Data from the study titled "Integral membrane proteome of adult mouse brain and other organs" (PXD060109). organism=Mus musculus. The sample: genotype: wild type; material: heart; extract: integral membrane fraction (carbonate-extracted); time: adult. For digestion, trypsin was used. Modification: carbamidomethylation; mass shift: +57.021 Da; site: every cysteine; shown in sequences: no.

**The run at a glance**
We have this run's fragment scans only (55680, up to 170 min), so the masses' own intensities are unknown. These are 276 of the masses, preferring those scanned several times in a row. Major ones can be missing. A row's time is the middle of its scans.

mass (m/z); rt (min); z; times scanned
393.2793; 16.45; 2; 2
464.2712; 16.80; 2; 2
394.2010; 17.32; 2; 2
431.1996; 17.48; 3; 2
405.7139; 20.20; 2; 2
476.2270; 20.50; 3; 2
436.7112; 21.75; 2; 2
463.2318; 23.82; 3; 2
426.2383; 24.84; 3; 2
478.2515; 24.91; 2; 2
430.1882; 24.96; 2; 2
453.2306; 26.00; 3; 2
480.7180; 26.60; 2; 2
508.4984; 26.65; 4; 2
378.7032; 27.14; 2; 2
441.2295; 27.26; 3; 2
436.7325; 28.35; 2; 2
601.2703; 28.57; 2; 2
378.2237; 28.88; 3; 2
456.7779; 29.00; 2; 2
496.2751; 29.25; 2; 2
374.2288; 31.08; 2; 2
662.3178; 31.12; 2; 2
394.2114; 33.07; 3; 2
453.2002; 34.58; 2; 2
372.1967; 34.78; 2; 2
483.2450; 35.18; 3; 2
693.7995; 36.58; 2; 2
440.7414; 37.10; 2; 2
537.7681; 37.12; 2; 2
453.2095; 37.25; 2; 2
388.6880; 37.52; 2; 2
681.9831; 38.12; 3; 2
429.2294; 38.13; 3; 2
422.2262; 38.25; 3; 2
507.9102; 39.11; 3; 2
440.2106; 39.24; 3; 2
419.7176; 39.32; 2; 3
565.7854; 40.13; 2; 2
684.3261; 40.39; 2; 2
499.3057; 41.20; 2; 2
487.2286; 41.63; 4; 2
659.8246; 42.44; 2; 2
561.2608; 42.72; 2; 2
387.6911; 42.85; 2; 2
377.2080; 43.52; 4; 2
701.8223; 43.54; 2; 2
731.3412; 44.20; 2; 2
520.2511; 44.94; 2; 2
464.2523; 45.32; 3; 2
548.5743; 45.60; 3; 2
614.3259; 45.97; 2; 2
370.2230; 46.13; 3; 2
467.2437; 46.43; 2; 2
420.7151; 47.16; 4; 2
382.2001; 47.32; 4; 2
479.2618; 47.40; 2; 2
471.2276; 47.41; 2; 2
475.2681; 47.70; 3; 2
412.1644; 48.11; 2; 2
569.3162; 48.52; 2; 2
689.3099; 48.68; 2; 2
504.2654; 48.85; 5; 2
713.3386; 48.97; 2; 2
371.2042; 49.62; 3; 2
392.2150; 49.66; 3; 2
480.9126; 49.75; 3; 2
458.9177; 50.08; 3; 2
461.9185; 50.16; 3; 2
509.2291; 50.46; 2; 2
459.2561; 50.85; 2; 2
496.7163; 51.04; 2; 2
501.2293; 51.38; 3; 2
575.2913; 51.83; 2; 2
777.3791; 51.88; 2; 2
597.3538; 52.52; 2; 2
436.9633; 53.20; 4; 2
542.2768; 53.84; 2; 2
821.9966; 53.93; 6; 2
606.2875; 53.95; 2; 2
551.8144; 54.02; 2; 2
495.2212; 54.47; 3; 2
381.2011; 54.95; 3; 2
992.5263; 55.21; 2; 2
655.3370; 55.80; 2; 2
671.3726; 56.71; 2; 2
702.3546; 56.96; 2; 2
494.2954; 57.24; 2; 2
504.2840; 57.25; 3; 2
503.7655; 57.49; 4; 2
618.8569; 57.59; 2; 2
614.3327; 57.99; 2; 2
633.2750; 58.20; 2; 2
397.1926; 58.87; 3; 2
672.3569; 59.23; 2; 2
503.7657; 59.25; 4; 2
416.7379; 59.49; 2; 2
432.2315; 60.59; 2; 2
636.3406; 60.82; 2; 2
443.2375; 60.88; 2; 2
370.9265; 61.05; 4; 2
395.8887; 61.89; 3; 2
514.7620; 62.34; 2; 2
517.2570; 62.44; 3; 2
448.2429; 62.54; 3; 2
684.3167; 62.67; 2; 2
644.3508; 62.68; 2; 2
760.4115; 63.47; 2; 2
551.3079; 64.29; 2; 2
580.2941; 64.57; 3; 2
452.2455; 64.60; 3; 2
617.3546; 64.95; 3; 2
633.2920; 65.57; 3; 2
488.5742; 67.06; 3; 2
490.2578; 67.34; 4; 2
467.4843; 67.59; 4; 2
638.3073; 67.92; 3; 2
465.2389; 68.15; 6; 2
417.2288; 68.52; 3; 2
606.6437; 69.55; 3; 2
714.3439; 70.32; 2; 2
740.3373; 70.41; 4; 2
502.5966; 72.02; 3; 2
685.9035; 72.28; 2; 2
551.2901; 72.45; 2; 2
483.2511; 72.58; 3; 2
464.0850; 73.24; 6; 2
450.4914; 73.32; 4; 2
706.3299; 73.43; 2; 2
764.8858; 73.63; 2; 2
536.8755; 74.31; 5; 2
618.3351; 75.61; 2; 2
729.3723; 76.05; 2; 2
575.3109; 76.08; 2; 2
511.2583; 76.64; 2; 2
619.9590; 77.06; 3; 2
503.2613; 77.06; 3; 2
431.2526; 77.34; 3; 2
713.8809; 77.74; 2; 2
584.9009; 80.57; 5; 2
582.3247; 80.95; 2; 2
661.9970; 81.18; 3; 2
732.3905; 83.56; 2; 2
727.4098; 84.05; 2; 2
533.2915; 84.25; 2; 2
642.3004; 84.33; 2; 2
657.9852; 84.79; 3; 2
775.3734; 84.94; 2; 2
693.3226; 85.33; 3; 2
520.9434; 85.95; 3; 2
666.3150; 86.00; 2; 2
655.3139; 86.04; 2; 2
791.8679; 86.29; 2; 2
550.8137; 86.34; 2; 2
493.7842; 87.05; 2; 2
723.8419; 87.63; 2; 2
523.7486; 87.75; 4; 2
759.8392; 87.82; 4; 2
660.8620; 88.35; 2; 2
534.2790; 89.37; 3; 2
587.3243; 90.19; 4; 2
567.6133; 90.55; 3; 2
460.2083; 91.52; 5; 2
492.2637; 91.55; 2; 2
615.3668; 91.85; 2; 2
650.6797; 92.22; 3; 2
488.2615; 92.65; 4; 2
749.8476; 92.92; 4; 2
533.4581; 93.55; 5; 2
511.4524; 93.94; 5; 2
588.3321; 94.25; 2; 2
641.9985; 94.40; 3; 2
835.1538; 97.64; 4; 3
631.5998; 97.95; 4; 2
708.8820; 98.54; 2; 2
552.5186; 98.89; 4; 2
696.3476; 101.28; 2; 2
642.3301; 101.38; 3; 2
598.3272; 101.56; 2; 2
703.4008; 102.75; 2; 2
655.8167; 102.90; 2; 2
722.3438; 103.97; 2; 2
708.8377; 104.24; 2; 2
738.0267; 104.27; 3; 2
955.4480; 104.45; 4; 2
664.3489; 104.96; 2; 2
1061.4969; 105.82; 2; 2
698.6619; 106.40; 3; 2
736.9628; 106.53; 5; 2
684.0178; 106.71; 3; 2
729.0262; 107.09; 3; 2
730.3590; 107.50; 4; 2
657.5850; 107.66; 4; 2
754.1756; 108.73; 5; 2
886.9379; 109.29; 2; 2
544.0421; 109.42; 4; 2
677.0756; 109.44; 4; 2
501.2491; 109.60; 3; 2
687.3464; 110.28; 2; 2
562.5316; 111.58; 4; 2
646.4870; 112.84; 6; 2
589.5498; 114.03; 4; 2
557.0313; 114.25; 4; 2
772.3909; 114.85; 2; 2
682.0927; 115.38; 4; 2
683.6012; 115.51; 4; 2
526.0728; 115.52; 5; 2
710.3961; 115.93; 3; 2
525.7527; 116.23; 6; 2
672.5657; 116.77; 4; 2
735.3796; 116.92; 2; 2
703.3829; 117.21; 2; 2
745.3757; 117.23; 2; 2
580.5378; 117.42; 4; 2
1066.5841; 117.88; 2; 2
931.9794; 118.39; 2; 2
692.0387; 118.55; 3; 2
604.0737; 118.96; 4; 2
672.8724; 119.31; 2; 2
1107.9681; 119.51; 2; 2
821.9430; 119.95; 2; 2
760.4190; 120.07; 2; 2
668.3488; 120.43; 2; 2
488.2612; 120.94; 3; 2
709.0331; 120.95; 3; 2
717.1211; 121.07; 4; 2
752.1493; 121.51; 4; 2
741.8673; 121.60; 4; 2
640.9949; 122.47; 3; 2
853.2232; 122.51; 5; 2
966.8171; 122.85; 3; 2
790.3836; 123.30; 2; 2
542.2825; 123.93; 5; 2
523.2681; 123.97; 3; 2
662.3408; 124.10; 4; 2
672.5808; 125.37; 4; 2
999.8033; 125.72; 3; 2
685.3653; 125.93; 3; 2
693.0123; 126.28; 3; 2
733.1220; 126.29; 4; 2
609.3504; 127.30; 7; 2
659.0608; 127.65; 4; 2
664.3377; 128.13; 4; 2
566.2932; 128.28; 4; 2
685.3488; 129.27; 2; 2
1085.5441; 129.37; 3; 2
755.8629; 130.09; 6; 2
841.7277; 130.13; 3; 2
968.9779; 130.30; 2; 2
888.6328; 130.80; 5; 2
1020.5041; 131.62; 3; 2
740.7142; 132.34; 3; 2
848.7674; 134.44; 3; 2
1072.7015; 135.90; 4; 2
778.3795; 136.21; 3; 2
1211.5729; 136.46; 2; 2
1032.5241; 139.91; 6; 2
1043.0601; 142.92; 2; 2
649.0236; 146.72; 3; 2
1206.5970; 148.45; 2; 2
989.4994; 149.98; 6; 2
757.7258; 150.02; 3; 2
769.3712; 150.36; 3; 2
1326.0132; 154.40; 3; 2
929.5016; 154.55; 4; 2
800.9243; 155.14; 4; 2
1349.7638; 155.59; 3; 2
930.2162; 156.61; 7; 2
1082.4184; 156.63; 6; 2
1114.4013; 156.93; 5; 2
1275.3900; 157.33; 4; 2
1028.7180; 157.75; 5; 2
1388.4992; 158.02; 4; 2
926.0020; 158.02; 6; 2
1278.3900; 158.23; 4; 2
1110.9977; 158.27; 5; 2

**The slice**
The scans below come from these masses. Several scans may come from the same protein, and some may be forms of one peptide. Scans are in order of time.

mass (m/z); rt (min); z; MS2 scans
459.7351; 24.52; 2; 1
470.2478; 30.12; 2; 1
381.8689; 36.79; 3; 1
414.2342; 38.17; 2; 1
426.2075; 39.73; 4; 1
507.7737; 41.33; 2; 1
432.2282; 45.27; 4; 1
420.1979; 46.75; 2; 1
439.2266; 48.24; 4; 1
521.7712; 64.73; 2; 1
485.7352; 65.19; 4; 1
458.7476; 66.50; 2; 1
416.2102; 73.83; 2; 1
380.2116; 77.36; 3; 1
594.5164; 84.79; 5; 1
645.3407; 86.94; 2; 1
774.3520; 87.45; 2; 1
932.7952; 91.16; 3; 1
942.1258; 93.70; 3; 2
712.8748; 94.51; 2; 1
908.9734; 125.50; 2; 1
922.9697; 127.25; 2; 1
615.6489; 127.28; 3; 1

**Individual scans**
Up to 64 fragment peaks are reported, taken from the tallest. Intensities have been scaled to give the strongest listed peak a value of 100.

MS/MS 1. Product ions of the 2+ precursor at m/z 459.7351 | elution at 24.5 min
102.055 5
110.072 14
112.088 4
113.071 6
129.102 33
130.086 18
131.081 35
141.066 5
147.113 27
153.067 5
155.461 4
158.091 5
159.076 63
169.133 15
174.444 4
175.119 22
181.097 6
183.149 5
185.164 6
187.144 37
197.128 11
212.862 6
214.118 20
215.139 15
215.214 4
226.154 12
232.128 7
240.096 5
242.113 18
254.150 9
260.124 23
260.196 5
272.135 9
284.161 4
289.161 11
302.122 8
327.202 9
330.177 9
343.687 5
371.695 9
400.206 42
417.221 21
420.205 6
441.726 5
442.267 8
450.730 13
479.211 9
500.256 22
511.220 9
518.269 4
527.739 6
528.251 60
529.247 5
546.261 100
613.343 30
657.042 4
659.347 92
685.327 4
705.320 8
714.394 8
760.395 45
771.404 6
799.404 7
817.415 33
Putative IDs:
- TGTLT[Formyl]QNR (90%)
Protein: Sodium/potassium-transporting ATPase subunit alpha-1 (Atp1a1, Q8VDN2) (or a close relative)
Fragment matches: imm(R-NH3) at 112.088, a2 at 131.081, b2-H2O at 141.066, y1-NH3 at 158.091, b2 at 159.076, y1 at 175.119, internal TL-CO at 187.144, internal TL-H2O at 197.128, internal TL at 215.139, a3 at 232.128, b3-H2O at 242.113, b3 at 260.124, y2-NH3 at 272.135, y2 at 289.161, y5++ at 330.177, y6-H2O++ at 371.695, y7-H2O++ at 400.206, y3 at 417.221, parent-H2O++ at 450.730, y4-H2O at 528.251, y4 at 546.261, y5 at 659.347, y6 at 760.395, y7-H2O at 799.404, y7 at 817.415

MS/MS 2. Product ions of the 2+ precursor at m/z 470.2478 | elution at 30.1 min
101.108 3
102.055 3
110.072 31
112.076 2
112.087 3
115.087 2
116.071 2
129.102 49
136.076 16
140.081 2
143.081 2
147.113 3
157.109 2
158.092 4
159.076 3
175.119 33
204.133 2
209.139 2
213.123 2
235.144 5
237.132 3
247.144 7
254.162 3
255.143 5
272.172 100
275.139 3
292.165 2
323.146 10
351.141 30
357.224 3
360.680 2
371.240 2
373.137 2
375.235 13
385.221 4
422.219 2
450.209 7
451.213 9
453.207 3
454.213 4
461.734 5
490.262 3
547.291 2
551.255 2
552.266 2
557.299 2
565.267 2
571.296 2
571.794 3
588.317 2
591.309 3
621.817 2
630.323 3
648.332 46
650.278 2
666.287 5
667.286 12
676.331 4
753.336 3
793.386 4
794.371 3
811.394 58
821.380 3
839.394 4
Putative IDs:
- KYGTDLSR (99%)
Protein: Sodium/potassium-transporting ATPase subunit alpha-1 (Atp1a1, Q8VDN2)
Fragment matches: a1 at 101.108, imm(R-NH3) at 112.087, imm(Y) at 136.076, y1-H2O at 157.109, y1-NH3 at 158.092, y1 at 175.119, b2-NH3 at 275.139, b2 at 292.165, y3-H2O at 357.224, y3 at 375.235, parent-NH3++ at 461.734, y4 at 490.262, b5 at 565.267, y5 at 591.309, y6-H2O at 630.323, y6 at 648.332, y7-H2O at 793.386, y7-NH3 at 794.371, y7 at 811.394

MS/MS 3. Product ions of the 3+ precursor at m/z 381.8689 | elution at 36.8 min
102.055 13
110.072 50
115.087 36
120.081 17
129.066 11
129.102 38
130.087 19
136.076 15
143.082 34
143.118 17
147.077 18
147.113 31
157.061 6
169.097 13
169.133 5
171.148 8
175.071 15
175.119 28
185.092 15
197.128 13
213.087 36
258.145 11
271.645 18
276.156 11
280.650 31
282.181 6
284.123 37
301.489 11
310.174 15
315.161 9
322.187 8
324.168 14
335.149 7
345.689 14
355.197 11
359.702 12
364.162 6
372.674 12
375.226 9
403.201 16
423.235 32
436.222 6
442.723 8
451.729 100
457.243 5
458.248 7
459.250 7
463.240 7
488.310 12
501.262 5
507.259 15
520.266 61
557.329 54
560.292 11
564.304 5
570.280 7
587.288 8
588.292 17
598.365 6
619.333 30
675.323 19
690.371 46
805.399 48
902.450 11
Putative IDs:
- AAVPDAVGKCR (99%)
Protein: Sodium/potassium-transporting ATPase subunit alpha-1 (Atp1a1, Q8VDN2) (or a close relative)
Fragment matches: a2 at 115.087, b2 at 143.082, y1 at 175.119, internal PDA at 284.123, y8+++ at 301.489, y5++ at 310.174, y2 at 335.149, y6++ at 345.689, y7++ at 403.201, b5-H2O at 436.222, y8-H2O++ at 442.723, y8++ at 451.729, y3 at 463.240, y9++ at 501.262, b6-H2O at 507.259, y4 at 520.266, y5 at 619.333, y6 at 690.371, y7 at 805.399, y8 at 902.450

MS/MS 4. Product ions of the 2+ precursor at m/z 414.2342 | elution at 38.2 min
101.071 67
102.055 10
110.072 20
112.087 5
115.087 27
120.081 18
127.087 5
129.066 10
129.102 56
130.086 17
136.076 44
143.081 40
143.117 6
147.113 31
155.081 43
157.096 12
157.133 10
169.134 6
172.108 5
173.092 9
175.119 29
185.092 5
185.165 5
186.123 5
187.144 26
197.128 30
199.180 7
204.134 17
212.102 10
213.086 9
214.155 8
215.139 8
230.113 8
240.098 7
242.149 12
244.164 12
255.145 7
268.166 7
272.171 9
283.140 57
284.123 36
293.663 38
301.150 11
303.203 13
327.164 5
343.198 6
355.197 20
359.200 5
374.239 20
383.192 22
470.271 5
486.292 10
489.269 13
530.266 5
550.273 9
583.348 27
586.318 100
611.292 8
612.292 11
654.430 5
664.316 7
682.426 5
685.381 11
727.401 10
Relative to scan 3, this peptide measures about 316.13 Da lighter. Recurring here: scan 3's b2. Moved by the same mass: scan 3's y3 to 147.113 (y1 here), y4 to 204.134 (y2 here), y5 to 303.203 (y3 here), y6 to 374.239 (y4 here), y7 to 489.269 (y5 here).
Putative IDs:
- AAVPDAVGK (99%)
Protein: Sodium/potassium-transporting ATPase subunit alpha-1 (Atp1a1, Q8VDN2) (or a close relative)
Fragment matches: a2 at 115.087, y1-H2O at 129.102, y1-NH3 at 130.086, b2 at 143.081, y1 at 147.113, y2-H2O at 186.123, y2 at 204.134, a3 at 214.155, b3 at 242.149, internal AVP at 268.166, internal PDA at 284.123, y6++ at 293.663, y3 at 303.203, y7++ at 343.198, y4 at 374.239, internal AVPD at 383.192, y5 at 489.269, y6 at 586.318, y7 at 685.381

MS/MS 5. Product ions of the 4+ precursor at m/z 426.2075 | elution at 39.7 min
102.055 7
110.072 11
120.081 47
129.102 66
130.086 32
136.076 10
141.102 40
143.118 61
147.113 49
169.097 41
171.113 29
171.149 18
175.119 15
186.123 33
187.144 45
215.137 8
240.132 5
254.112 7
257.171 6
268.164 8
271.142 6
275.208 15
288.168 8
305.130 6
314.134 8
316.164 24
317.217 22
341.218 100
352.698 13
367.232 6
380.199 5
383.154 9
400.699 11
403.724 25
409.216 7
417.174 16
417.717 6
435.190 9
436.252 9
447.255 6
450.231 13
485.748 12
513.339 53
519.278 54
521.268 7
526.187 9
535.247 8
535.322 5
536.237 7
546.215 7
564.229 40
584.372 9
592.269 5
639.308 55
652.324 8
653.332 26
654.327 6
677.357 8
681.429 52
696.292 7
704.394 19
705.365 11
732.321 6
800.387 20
Putative IDs:
- [Formyl]-DKYEPAAVSEHGDKK (75%)
Protein: Sodium/potassium-transporting ATPase subunit alpha-1 (Atp1a1, Q8VDN2), if the peptide is right
Fragment matches: imm(E) at 102.055, imm(H) at 110.072, y1-H2O at 129.102, y1-NH3 at 130.086, imm(Y) at 136.076, y1 at 147.113, internal PAA at 240.132, b2-H2O at 254.112, y2 at 275.208, y11+++ at 380.199, y7++ at 400.699, b3-H2O at 417.174, b3 at 435.190, y4 at 447.255, y8++ at 450.231, y9++ at 485.748, y10++ at 521.268, a4 at 536.237, b4-H2O at 546.215, b4 at 564.229, b6 at 732.321, y7 at 800.387

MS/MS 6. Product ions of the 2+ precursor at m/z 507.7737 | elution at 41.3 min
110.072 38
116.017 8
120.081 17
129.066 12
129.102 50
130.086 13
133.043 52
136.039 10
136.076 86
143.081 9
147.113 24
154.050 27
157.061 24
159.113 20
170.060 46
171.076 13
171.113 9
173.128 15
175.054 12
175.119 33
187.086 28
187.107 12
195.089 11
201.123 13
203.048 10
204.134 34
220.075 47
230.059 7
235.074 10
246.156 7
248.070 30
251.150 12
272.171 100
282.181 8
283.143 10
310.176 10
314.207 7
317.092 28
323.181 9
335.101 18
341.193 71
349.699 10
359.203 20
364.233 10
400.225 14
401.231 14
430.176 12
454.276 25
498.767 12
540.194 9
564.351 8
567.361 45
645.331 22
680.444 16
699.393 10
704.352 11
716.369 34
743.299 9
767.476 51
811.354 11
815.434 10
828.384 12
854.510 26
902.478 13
Putative IDs:
- CSSILLHGK (99%)
Protein: Sodium/potassium-transporting ATPase subunit alpha-1 (Atp1a1, Q8VDN2)
Fragment matches: imm(H) at 110.072, y1-H2O at 129.102, y1-NH3 at 130.086, a1 at 133.043, y1 at 147.113, y2-NH3 at 187.107, y2 at 204.134, a2 at 220.075, b2-H2O at 230.059, b2 at 248.070, internal SIL at 314.207, b3-H2O at 317.092, y3-H2O at 323.181, b3 at 335.101, y3 at 341.193, internal LLH at 364.233, b4-H2O at 430.176, y4 at 454.276, parent-H2O++ at 498.767, y5 at 567.361, y6 at 680.444, y7 at 767.476, y8 at 854.510

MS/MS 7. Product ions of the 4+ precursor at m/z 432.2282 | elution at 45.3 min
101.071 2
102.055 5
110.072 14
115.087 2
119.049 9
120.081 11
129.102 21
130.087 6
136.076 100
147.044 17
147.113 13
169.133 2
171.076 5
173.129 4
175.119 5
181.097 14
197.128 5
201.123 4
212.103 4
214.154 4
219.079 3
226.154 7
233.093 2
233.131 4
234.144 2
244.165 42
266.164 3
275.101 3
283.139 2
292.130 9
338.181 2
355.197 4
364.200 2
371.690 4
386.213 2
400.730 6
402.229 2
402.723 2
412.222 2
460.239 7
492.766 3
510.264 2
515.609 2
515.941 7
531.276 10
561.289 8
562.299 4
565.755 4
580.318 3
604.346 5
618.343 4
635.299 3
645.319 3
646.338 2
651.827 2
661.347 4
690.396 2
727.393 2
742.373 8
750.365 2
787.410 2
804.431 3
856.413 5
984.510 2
Putative IDs:
- YQLSIHKNPNASEPK (99%)
Protein: Sodium/potassium-transporting ATPase subunit alpha-1 (Atp1a1, Q8VDN2)
Fragment matches: imm(Q) at 101.071, imm(E) at 102.055, imm(H) at 110.072, y1-H2O at 129.102, y1-NH3 at 130.087, imm(Y) at 136.076, y1 at 147.113, internal LS-CO at 173.129, internal LS at 201.123, internal NP at 212.103, y2-H2O at 226.154, y2 at 244.165, b2-NH3 at 275.101, internal PNA at 283.139, b2 at 292.130, internal SIH at 338.181, y3-H2O at 355.197, y7++ at 371.690, y11+++ at 412.222, y4 at 460.239, b8++ at 492.766, y5 at 531.276, y10++ at 561.289, y6 at 645.319, y12++ at 661.347, y7 at 742.373, y8 at 856.413

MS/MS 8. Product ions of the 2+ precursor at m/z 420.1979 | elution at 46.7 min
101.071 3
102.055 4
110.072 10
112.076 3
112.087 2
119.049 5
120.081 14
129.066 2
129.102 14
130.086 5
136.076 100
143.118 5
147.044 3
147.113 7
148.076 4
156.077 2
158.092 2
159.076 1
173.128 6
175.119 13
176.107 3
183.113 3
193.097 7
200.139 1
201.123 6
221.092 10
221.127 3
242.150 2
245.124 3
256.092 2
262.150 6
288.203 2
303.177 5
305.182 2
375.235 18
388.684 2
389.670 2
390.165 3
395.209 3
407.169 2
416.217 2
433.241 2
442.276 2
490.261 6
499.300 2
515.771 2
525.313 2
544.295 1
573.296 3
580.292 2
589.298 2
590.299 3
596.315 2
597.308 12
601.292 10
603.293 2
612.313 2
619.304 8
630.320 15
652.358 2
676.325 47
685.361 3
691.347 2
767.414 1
Relative to scan 2, this peptide measures about 100.10 Da lighter. The peaks in common include that scan's y1, y3 and y4.
Putative IDs:
- YGT[Formyl]DLSR (90%)
Protein: Sodium/potassium-transporting ATPase subunit alpha-1 (Atp1a1, Q8VDN2)
Fragment matches: imm(R-NH3) at 112.087, imm(Y) at 136.076, y1-NH3 at 158.092, internal LS-CO at 173.128, y1 at 175.119, internal LS-H2O at 183.113, a2 at 193.097, internal LS at 201.123, b2 at 221.092, y2-NH3 at 245.124, y2 at 262.150, y3 at 375.235, y4 at 490.261, y5-H2O at 601.292, y5 at 619.304, y6 at 676.325

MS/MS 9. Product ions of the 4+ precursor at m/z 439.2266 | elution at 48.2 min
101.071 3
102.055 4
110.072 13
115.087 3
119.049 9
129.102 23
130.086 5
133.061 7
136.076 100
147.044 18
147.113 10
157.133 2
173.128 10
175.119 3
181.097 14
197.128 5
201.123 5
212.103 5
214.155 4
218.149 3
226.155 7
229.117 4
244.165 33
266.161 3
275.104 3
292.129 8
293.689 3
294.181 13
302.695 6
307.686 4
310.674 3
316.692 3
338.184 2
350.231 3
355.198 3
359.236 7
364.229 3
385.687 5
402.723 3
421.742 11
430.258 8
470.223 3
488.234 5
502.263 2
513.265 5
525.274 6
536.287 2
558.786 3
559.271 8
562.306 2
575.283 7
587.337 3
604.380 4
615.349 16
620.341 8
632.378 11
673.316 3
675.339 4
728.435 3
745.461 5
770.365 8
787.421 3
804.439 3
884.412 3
Against scan 7, this peptide measures about 27.99 Da heavier. Recurring here: that scan's b2, y1 and y2. Moved by the same mass, divided by the ion's charge: scan 7's y4 to 488.234, y5 to 559.271, y6 to 673.316, y7 to 770.365, y7++ to 385.687.
Putative IDs:
- YQLSIHKNPNAS[Formyl]EPK (90%)
Protein: Sodium/potassium-transporting ATPase subunit alpha-1 (Atp1a1, Q8VDN2)
Fragment matches: imm(Q) at 101.071, imm(E) at 102.055, imm(H) at 110.072, y1-H2O at 129.102, y1-NH3 at 130.086, imm(Y) at 136.076, y1 at 147.113, internal LS-CO at 173.128, internal LS at 201.123, internal NP at 212.103, y2-H2O at 226.155, y2 at 244.165, internal HK at 266.161, b2-NH3 at 275.104, b2 at 292.129, internal SIH at 338.184, y3-H2O at 355.198, y7++ at 385.687, y4-H2O at 470.223, y4 at 488.234, y5 at 559.271, y10++ at 575.283, y6 at 673.316, y12++ at 675.339, y7 at 770.365, y8 at 884.412

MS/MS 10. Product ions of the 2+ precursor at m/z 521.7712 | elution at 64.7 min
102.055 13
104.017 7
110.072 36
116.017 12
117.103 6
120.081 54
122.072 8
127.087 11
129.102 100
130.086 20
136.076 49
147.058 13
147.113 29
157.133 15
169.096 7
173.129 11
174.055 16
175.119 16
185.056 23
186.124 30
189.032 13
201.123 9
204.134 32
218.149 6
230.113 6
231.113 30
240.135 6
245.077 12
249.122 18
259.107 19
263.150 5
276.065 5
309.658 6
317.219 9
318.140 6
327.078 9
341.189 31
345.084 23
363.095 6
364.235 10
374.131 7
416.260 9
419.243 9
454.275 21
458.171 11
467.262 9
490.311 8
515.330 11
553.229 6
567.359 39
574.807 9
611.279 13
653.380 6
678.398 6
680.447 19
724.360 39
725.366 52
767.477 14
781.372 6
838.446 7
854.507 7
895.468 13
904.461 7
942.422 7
Against scan 6, the neutral mass is about 28.00 Da heavier. Recurring here: scan 6's y1, y2, y3, y4, y5, y6, y7 and y8. Moved by the same mass: scan 6's b2 to 276.065, b3 to 363.095.
Putative IDs:
- [Formyl]-CSSILLHGK (90%)
Protein: Sodium/potassium-transporting ATPase subunit alpha-1 (Atp1a1, Q8VDN2)
Fragment matches: imm(H) at 110.072, y1-H2O at 129.102, y1-NH3 at 130.086, y1 at 147.113, y2-H2O at 186.124, b1 at 189.032, y2 at 204.134, b2 at 276.065, y3 at 341.189, b3-H2O at 345.084, b3 at 363.095, internal LLH at 364.235, y8-NH3++ at 419.243, y4 at 454.275, b4-H2O at 458.171, y5 at 567.359, y6 at 680.447, y7 at 767.477, y8 at 854.507

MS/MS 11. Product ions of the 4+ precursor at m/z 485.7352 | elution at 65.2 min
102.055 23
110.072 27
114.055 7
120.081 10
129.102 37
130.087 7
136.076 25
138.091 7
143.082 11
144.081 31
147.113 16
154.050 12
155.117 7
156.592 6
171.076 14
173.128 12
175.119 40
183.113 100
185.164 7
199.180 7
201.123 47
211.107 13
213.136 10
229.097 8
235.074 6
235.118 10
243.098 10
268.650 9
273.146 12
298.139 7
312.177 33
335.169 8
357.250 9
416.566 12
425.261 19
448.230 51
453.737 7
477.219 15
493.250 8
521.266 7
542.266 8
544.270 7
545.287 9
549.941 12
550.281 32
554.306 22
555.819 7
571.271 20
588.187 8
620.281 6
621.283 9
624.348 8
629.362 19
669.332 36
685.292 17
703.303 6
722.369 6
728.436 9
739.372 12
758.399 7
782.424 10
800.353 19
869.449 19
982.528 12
Putative IDs:
- EVSM[Oxidation]DDHKLSLDELHR (99%)
Protein: Sodium/potassium-transporting ATPase subunit alpha-1 (Atp1a1, Q8VDN2)
Fragment matches: a1 at 102.055, imm(H) at 110.072, y2++ at 156.592, y1 at 175.119, a2 at 201.123, b2-H2O at 211.107, y3++ at 213.136, internal SM[Oxidation] at 235.074, y4-H2O++ at 268.650, b3-H2O at 298.139, y2 at 312.177, y5++ at 335.169, y10+++ at 416.566, y3 at 425.261, y12+++ at 493.250, y13+++ at 542.266, y4 at 554.306, y9++ at 555.819, y14+++ at 571.271, y10++ at 624.348, y5 at 669.332, b12-NH3++ at 685.292, y12++ at 739.372, y6 at 782.424, y7 at 869.449, y8 at 982.528

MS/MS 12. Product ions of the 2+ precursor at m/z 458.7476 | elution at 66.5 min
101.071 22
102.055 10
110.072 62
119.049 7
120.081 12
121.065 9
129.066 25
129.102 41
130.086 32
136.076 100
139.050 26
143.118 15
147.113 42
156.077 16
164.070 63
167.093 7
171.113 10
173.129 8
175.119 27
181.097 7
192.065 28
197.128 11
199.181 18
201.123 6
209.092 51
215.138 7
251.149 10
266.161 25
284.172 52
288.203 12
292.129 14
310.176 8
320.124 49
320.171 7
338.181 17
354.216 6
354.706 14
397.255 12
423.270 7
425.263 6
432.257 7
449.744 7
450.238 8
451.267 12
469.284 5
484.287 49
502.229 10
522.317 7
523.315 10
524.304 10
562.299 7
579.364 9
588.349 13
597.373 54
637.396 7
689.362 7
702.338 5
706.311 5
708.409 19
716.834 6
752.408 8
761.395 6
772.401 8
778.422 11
Putative IDs:
- [Formyl]-YQLSIHK (90%)
Protein: Sodium/potassium-transporting ATPase subunit alpha-1 (Atp1a1, Q8VDN2)
Fragment matches: imm(Q) at 101.071, imm(H) at 110.072, y1-H2O at 129.102, y1-NH3 at 130.086, imm(Y) at 136.076, y1 at 147.113, a1 at 164.070, internal LS-CO at 173.129, b1 at 192.065, internal LS at 201.123, internal IH at 251.149, y2-H2O at 266.161, y2 at 284.172, a2 at 292.129, b2 at 320.124, internal SIH-H2O at 320.171, internal SIH at 338.181, y6-H2O++ at 354.216, y6-NH3++ at 354.706, y3 at 397.255, parent-H2O++ at 449.744, parent-NH3++ at 450.238, internal LSIH at 451.267, y4 at 484.287, b4-H2O at 502.229, y5-H2O at 579.364, y5 at 597.373, y6-NH3 at 708.409

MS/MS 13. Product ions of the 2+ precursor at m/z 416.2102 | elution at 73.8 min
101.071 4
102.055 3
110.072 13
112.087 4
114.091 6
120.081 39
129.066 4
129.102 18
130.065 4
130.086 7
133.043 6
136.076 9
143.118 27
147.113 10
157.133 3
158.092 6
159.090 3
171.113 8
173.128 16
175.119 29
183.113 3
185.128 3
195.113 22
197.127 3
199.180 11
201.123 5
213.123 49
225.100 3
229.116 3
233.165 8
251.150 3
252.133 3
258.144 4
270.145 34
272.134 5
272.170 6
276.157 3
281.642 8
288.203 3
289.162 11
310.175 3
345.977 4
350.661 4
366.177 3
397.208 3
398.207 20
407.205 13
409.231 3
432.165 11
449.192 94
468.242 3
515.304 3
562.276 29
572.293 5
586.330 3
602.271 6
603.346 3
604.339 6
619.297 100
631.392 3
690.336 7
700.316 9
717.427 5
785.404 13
Putative IDs:
- [Formyl]-IAGLCNR (85%)
Protein: Sodium/potassium-transporting ATPase subunit alpha-1 (Atp1a1, Q8VDN2) (or a close relative)
Fragment matches: internal AG-CO at 101.071, imm(R-NH3) at 112.087, a1 at 114.091, internal AG at 129.066, imm(C(cam)) at 133.043, internal GL-CO at 143.118, y1-NH3 at 158.092, internal GL at 171.113, y1 at 175.119, a2 at 185.128, b2-H2O at 195.113, b2 at 213.123, b3-H2O at 252.133, b3 at 270.145, y2-NH3 at 272.134, y4++ at 281.642, y2 at 289.162, parent-H2O++ at 407.205, y3-NH3 at 432.165, y3 at 449.192, y4 at 562.276, y5-NH3 at 602.271, y5 at 619.297, y6 at 690.336

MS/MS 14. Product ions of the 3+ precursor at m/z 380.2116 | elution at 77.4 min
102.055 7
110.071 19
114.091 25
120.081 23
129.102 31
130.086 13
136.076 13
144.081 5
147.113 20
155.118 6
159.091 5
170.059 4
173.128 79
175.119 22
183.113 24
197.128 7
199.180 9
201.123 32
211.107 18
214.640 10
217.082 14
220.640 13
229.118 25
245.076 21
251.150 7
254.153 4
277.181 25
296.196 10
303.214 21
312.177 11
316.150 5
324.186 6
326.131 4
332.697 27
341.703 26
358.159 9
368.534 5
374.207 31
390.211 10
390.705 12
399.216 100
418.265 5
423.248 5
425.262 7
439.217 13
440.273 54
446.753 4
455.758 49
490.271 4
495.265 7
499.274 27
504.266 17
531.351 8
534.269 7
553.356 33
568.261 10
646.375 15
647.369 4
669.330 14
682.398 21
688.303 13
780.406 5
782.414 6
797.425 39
Putative IDs:
- [Formyl]-LSLDELHRK (85%)
Protein: Sodium/potassium-transporting ATPase subunit alpha-1 (Atp1a1, Q8VDN2)
Fragment matches: imm(E) at 102.055, imm(H) at 110.071, a1 at 114.091, y1-H2O at 129.102, y1-NH3 at 130.086, y1 at 147.113, a2 at 201.123, b2-H2O at 211.107, internal DE-CO at 217.082, y3++ at 220.640, b2 at 229.118, internal DE at 245.076, internal LH at 251.150, y4++ at 277.181, y2 at 303.214, internal SLD at 316.150, y5-H2O++ at 332.697, y5++ at 341.703, internal LDE at 358.159, parent-H2O+++ at 374.207, y6-H2O++ at 390.211, y6-NH3++ at 390.705, y6++ at 399.216, y3-NH3 at 423.248, b4-H2O at 439.217, y3 at 440.273, y7-H2O++ at 446.753, y7++ at 455.758, y8-H2O++ at 490.271, y8++ at 499.274, y4 at 553.356, b5-H2O at 568.261, y5 at 682.398, y6-NH3 at 780.406, y6 at 797.425

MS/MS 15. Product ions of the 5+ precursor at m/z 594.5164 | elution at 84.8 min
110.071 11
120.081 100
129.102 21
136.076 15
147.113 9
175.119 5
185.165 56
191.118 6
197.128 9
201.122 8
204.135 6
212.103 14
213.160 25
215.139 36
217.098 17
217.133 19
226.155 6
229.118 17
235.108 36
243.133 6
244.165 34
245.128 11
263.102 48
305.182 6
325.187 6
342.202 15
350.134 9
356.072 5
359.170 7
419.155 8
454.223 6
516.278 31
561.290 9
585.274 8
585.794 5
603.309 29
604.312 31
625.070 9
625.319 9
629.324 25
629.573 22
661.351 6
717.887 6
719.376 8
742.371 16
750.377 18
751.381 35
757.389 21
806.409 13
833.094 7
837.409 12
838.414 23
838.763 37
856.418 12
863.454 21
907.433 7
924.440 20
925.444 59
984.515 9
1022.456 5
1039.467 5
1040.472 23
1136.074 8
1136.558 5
Compared with scan 7, this peptide measures about 1242.66 Da heavier. Recurring here: that scan's y1, y2, y7, y8, y10++ and y12++.
Putative IDs:
- IVEIPFNSTNKYQLSIHKNPNASEPK (99%)
Protein: Sodium/potassium-transporting ATPase subunit alpha-1 (Atp1a1, Q8VDN2)
Fragment matches: imm(H) at 110.071, imm(F) at 120.081, y1-H2O at 129.102, imm(Y) at 136.076, y1 at 147.113, a2 at 185.165, b2 at 213.160, y2-H2O at 226.155, y2 at 244.165, b3 at 342.202, internal PFN at 359.170, y10++ at 561.290, y12++ at 661.351, y13++ at 717.887, y19+++ at 719.376, y7 at 742.371, y20+++ at 757.389, y21+++ at 806.409, y8-H2O at 838.414, y22+++ at 838.763, y8 at 856.418, y15++ at 863.454, y9 at 984.515

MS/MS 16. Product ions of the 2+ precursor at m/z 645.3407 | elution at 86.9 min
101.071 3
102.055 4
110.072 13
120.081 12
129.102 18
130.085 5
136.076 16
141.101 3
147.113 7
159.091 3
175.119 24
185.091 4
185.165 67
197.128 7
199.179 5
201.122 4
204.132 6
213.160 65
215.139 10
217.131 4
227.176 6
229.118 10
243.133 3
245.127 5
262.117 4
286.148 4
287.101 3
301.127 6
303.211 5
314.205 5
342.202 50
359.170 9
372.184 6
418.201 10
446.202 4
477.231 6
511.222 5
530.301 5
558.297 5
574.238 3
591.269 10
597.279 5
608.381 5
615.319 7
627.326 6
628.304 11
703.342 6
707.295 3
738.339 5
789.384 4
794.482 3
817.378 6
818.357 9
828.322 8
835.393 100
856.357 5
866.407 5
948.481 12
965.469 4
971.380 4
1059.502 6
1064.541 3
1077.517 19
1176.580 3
Putative IDs:
- IVEIPFNS[Formyl]TNK (50%)
- IVEIPFNST[Formyl]NK (40%)
The site of the modification is ambiguous.
Protein: Sodium/potassium-transporting ATPase subunit alpha-1 (Atp1a1, Q8VDN2)
Fragment matches, assuming the first: imm(E) at 102.055, imm(F) at 120.081, y1-H2O at 129.102, y1-NH3 at 130.085, y1 at 147.113, a2 at 185.165, internal VE-CO at 201.122, b2 at 213.160, internal EI-CO at 215.139, internal PF-CO at 217.131, internal VE at 229.118, internal EI at 243.133, internal PF at 245.127, internal FN at 262.117, a3 at 314.205, b3 at 342.202, internal PFN at 359.170, y7++ at 418.201, y4 at 477.231, y5-NH3 at 574.238, y5 at 591.269, y6 at 738.339, y7-H2O at 817.378, y7-NH3 at 818.357, y7 at 835.393, y8 at 948.481, y9-H2O at 1059.502, y9 at 1077.517, y10 at 1176.580

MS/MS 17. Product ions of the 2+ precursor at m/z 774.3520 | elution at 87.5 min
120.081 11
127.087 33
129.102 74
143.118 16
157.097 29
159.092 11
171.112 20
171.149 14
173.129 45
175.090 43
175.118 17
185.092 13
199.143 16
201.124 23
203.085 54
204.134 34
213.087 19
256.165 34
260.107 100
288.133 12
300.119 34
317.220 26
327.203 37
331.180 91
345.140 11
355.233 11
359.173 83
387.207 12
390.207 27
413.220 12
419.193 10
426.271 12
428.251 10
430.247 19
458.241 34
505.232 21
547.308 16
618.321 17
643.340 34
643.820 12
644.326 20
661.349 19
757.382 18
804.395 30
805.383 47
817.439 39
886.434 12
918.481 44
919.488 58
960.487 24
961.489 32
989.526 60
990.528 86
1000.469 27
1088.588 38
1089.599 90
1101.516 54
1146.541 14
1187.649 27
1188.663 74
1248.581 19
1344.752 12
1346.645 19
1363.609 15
Putative IDs:
- SPDFTNENPLET[Formyl]R (35%)
Protein: Sodium/potassium-transporting ATPase subunit alpha-1 (Atp1a1, Q8VDN2), if the peptide is right
Fragment matches: imm(F) at 120.081, a2 at 157.097, y1 at 175.118, b2 at 185.092, b3 at 300.119, y5 at 643.340, y6 at 757.382, y8 at 1000.469, y9 at 1101.516, y10 at 1248.581, y11 at 1363.609

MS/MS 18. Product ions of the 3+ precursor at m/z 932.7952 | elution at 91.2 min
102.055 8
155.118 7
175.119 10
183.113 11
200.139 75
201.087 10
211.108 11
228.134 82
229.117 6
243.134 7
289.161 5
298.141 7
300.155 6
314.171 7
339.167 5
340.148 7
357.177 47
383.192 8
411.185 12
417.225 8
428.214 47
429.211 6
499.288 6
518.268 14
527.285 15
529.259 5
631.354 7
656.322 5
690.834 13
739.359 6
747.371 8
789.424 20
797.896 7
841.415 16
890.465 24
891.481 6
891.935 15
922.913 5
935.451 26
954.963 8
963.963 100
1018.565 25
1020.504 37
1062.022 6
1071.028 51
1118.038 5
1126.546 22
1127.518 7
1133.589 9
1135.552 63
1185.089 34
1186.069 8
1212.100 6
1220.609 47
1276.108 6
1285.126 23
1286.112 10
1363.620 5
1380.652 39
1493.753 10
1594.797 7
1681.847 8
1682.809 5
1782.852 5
Against scan 1, the neutral mass is about 1877.91 Da heavier. Recurring here: that scan's y1, y2 and y3.
Putative IDs:
- NLEAVETLGSTSTICSDKTGTLTQNR (99%)
Protein: Sodium/potassium-transporting ATPase subunit alpha-1 (Atp1a1, Q8VDN2) (or a close relative)
Fragment matches: imm(E) at 102.055, y1 at 175.119, a2 at 200.139, internal EA at 201.087, b2-NH3 at 211.108, b2 at 228.134, internal VE at 229.117, internal LE at 243.134, y2 at 289.161, internal EAV at 300.155, internal LEA at 314.171, b3-H2O at 339.167, b3-NH3 at 340.148, b3 at 357.177, b4-NH3 at 411.185, y3 at 417.225, b4 at 428.214, a5 at 499.288, y4 at 518.268, b5 at 527.285, y5 at 631.354, b6 at 656.322, y12++ at 690.834, b7-H2O at 739.359, y13++ at 747.371, y7 at 789.424, y14++ at 797.896, y15++ at 841.415, y8 at 890.465, y16++ at 891.935, y17++ at 935.451, y18-H2O++ at 954.963, y18++ at 963.963, y9 at 1018.565, y19++ at 1020.504, y20-H2O++ at 1062.022, y20++ at 1071.028, y21-H2O++ at 1126.546, y10 at 1133.589, y21++ at 1135.552, y22++ at 1185.089, y23-NH3++ at 1212.100, y24-H2O++ at 1276.108, y24++ at 1285.126, y12-NH3 at 1363.620, y12 at 1380.652, y14 at 1594.797, y16 at 1782.852

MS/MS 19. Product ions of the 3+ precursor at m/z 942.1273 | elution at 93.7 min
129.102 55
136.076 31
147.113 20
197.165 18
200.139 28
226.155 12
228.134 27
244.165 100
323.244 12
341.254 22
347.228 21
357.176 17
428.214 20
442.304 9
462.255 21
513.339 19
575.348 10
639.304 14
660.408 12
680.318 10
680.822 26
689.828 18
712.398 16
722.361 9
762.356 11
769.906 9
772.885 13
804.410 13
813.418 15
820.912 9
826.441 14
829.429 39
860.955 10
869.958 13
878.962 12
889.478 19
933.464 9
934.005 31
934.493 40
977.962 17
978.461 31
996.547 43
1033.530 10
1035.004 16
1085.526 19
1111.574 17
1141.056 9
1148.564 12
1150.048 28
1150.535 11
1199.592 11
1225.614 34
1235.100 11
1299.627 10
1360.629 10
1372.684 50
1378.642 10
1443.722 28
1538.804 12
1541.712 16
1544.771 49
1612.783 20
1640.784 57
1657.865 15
Putative IDs: none found

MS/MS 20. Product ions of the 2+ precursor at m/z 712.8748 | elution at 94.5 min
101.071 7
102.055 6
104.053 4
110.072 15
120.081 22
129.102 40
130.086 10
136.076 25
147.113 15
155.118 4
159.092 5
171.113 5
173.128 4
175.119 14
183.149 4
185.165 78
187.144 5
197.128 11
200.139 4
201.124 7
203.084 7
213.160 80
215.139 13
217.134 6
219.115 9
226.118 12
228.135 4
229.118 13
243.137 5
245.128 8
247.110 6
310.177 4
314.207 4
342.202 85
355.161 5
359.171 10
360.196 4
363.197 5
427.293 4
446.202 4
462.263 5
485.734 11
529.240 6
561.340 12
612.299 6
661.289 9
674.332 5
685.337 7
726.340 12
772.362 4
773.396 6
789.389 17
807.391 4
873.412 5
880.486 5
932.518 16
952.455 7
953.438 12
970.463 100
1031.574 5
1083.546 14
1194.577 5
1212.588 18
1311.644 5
Putative IDs:
- IVEIPFNSTNKY (99%)
Protein: Sodium/potassium-transporting ATPase subunit alpha-1 (Atp1a1, Q8VDN2)
Fragment matches: imm(E) at 102.055, imm(F) at 120.081, imm(Y) at 136.076, a2 at 185.165, internal VE-CO at 201.124, b2 at 213.160, internal PF-CO at 217.134, internal VE at 229.118, internal PF at 245.128, y2 at 310.177, a3 at 314.207, b3 at 342.202, y6-NH3++ at 355.161, internal PFN at 359.171, internal PFNS at 446.202, y8++ at 485.734, y5 at 612.299, internal PFNSTN at 661.289, y6 at 726.340, y7 at 873.412, y8-H2O at 952.455, y8-NH3 at 953.438, y8 at 970.463, y9 at 1083.546, y10-H2O at 1194.577, y10 at 1212.588

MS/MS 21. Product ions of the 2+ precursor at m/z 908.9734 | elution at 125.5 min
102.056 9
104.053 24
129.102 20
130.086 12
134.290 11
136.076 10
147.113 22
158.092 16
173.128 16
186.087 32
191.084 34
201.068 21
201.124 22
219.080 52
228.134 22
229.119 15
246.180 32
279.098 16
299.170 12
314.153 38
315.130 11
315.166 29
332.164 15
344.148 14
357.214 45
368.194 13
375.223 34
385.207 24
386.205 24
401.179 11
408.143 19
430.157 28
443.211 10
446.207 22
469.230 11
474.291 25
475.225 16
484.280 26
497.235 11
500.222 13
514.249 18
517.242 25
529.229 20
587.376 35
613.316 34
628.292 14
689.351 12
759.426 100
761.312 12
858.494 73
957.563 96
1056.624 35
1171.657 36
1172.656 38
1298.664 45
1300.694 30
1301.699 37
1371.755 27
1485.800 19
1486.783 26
Putative IDs:
- MSINAEDVVVGDLVEVK (99%)
Protein: Sodium/potassium-transporting ATPase subunit alpha-1 (Atp1a1, Q8VDN2)
Fragment matches: imm(E) at 102.056, imm(M) at 104.053, y1-H2O at 129.102, y1-NH3 at 130.086, y1 at 147.113, internal NA-CO at 158.092, internal SI-CO at 173.128, internal NA at 186.087, a2 at 191.084, b2-H2O at 201.068, internal SI at 201.124, b2 at 219.080, internal IN at 228.134, internal DL at 229.119, y2 at 246.180, internal INA at 299.170, b3-H2O at 314.153, internal NAE at 315.130, internal SIN at 315.166, b3 at 332.164, internal EDV at 344.148, y3-H2O at 357.214, y3 at 375.223, internal VGDL at 385.207, internal SINA at 386.205, internal NAED at 430.157, internal EDVV at 443.211, b4 at 446.207, y4 at 474.291, b5-NH3 at 500.222, b5 at 517.242, y5 at 587.376, y7 at 759.426, b7 at 761.312, y8 at 858.494, y9 at 957.563, y10 at 1056.624, y11 at 1171.657, y11 isotope at 1172.656, y12 at 1300.694, y12 isotope at 1301.699, y13 at 1371.755, y14 at 1485.800

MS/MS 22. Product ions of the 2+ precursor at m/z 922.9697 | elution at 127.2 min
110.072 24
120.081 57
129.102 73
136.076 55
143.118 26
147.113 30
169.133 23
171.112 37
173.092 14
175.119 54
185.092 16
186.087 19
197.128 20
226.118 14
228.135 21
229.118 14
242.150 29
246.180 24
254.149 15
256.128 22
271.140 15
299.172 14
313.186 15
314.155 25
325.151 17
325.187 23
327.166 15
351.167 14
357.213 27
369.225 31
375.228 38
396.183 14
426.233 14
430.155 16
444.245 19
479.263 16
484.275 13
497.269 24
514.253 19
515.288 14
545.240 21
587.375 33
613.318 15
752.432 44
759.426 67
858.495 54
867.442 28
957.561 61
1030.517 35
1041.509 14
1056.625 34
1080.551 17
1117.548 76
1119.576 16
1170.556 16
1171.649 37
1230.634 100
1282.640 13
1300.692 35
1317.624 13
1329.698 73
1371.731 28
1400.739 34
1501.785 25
Putative IDs:
- MS[Formyl]INAEDVVVGDLVEVK (40%)
- [Formyl]-MSINAEDVVVGDLVEVK (20%)
The site of the modification is ambiguous.
Protein: Sodium/potassium-transporting ATPase subunit alpha-1 (Atp1a1, Q8VDN2), if the peptide is right
Fragment matches, assuming the first: y1-H2O at 129.102, y1 at 147.113, y2 at 246.180, internal INA at 299.172, y3-H2O at 357.213, y3 at 375.228, internal NAED at 430.155, b5 at 545.240, y5 at 587.375, y7 at 759.426, y8 at 858.495, y9 at 957.561, y10 at 1056.625, y11 at 1171.649, y12 at 1300.692, y13 at 1371.731

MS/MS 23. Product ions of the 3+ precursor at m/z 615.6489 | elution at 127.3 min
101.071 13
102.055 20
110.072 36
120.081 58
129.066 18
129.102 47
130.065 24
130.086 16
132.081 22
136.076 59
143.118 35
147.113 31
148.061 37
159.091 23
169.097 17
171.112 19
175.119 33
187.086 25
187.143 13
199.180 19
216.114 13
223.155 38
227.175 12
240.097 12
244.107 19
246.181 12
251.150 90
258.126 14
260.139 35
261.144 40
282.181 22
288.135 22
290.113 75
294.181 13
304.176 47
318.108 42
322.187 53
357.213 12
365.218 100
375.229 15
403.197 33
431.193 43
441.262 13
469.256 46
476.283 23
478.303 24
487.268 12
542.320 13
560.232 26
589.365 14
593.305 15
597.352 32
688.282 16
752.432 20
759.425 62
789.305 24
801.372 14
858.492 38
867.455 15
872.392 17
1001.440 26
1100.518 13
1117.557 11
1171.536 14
Putative IDs:
- MS[Formyl]INAEDVVVGDLVEVK (20%)
- [Formyl]-MSINAEDVVVGDLVEVK (15%)
The site of the modification is ambiguous.
Protein: Sodium/potassium-transporting ATPase subunit alpha-1 (Atp1a1, Q8VDN2), if the peptide is right
Fragment matches, assuming the first: imm(E) at 102.055, y1-H2O at 129.102, y1-NH3 at 130.086, y1 at 147.113, y2 at 246.181, y3-H2O at 357.213, y7 at 759.425, b7 at 789.305, y8 at 858.492

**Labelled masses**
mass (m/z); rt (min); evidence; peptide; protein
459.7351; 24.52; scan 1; TGTLT[Formyl]QNR; Atp1a1 (or a close relative)
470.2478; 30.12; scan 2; KYGTDLSR; Atp1a1
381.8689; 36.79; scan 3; AAVPDAVGKCR; Atp1a1 (or a close relative)
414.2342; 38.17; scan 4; AAVPDAVGK; Atp1a1 (or a close relative)
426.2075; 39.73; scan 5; [Formyl]-DKYEPAAVSEHGDKK (uncertain); Atp1a1, if the peptide is right
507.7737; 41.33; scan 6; CSSILLHGK; Atp1a1
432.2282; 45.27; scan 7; YQLSIHKNPNASEPK; Atp1a1
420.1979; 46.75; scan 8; YGT[Formyl]DLSR; Atp1a1
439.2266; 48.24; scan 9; YQLSIHKNPNAS[Formyl]EPK; Atp1a1
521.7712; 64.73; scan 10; [Formyl]-CSSILLHGK; Atp1a1
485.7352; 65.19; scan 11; EVSM[Oxidation]DDHKLSLDELHR; Atp1a1
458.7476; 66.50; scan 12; [Formyl]-YQLSIHK; Atp1a1
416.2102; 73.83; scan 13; [Formyl]-IAGLCNR; Atp1a1 (or a close relative)
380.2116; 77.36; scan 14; [Formyl]-LSLDELHRK; Atp1a1
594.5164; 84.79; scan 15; IVEIPFNSTNKYQLSIHKNPNASEPK; Atp1a1
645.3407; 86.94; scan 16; IVEIPFNS[Formyl]TNK (site uncertain); Atp1a1
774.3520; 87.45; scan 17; SPDFTNENPLET[Formyl]R (only a guess); Atp1a1, if the peptide is right
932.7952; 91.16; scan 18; NLEAVETLGSTSTICSDKTGTLTQNR; Atp1a1 (or a close relative)
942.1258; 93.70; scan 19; no label; -
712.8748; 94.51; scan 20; IVEIPFNSTNKY; Atp1a1
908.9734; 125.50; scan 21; MSINAEDVVVGDLVEVK; Atp1a1
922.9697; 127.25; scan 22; MS[Formyl]INAEDVVVGDLVEVK (only a guess); Atp1a1, if the peptide is right
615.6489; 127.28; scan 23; MS[Formyl]INAEDVVVGDLVEVK (only a guess); Atp1a1, if the peptide is right

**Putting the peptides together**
- Scans 1, 2, 3, 4, 6, 7, 8, 9, 10, 11, 12, 13, 14, 15, 16, 18, 20 and 21: 16 peptides of Sodium/potassium-transporting ATPase subunit alpha-1 (Atp1a1, Q8VDN2). These scans cover residues 38-61, 178-194, 360-385, 424-430, 477-502, 518-526 and 597-607 of its 1023 residues. 5 of the peptides could also come from a close relative. Scans 5, 17, 22 and 23 may belong here too.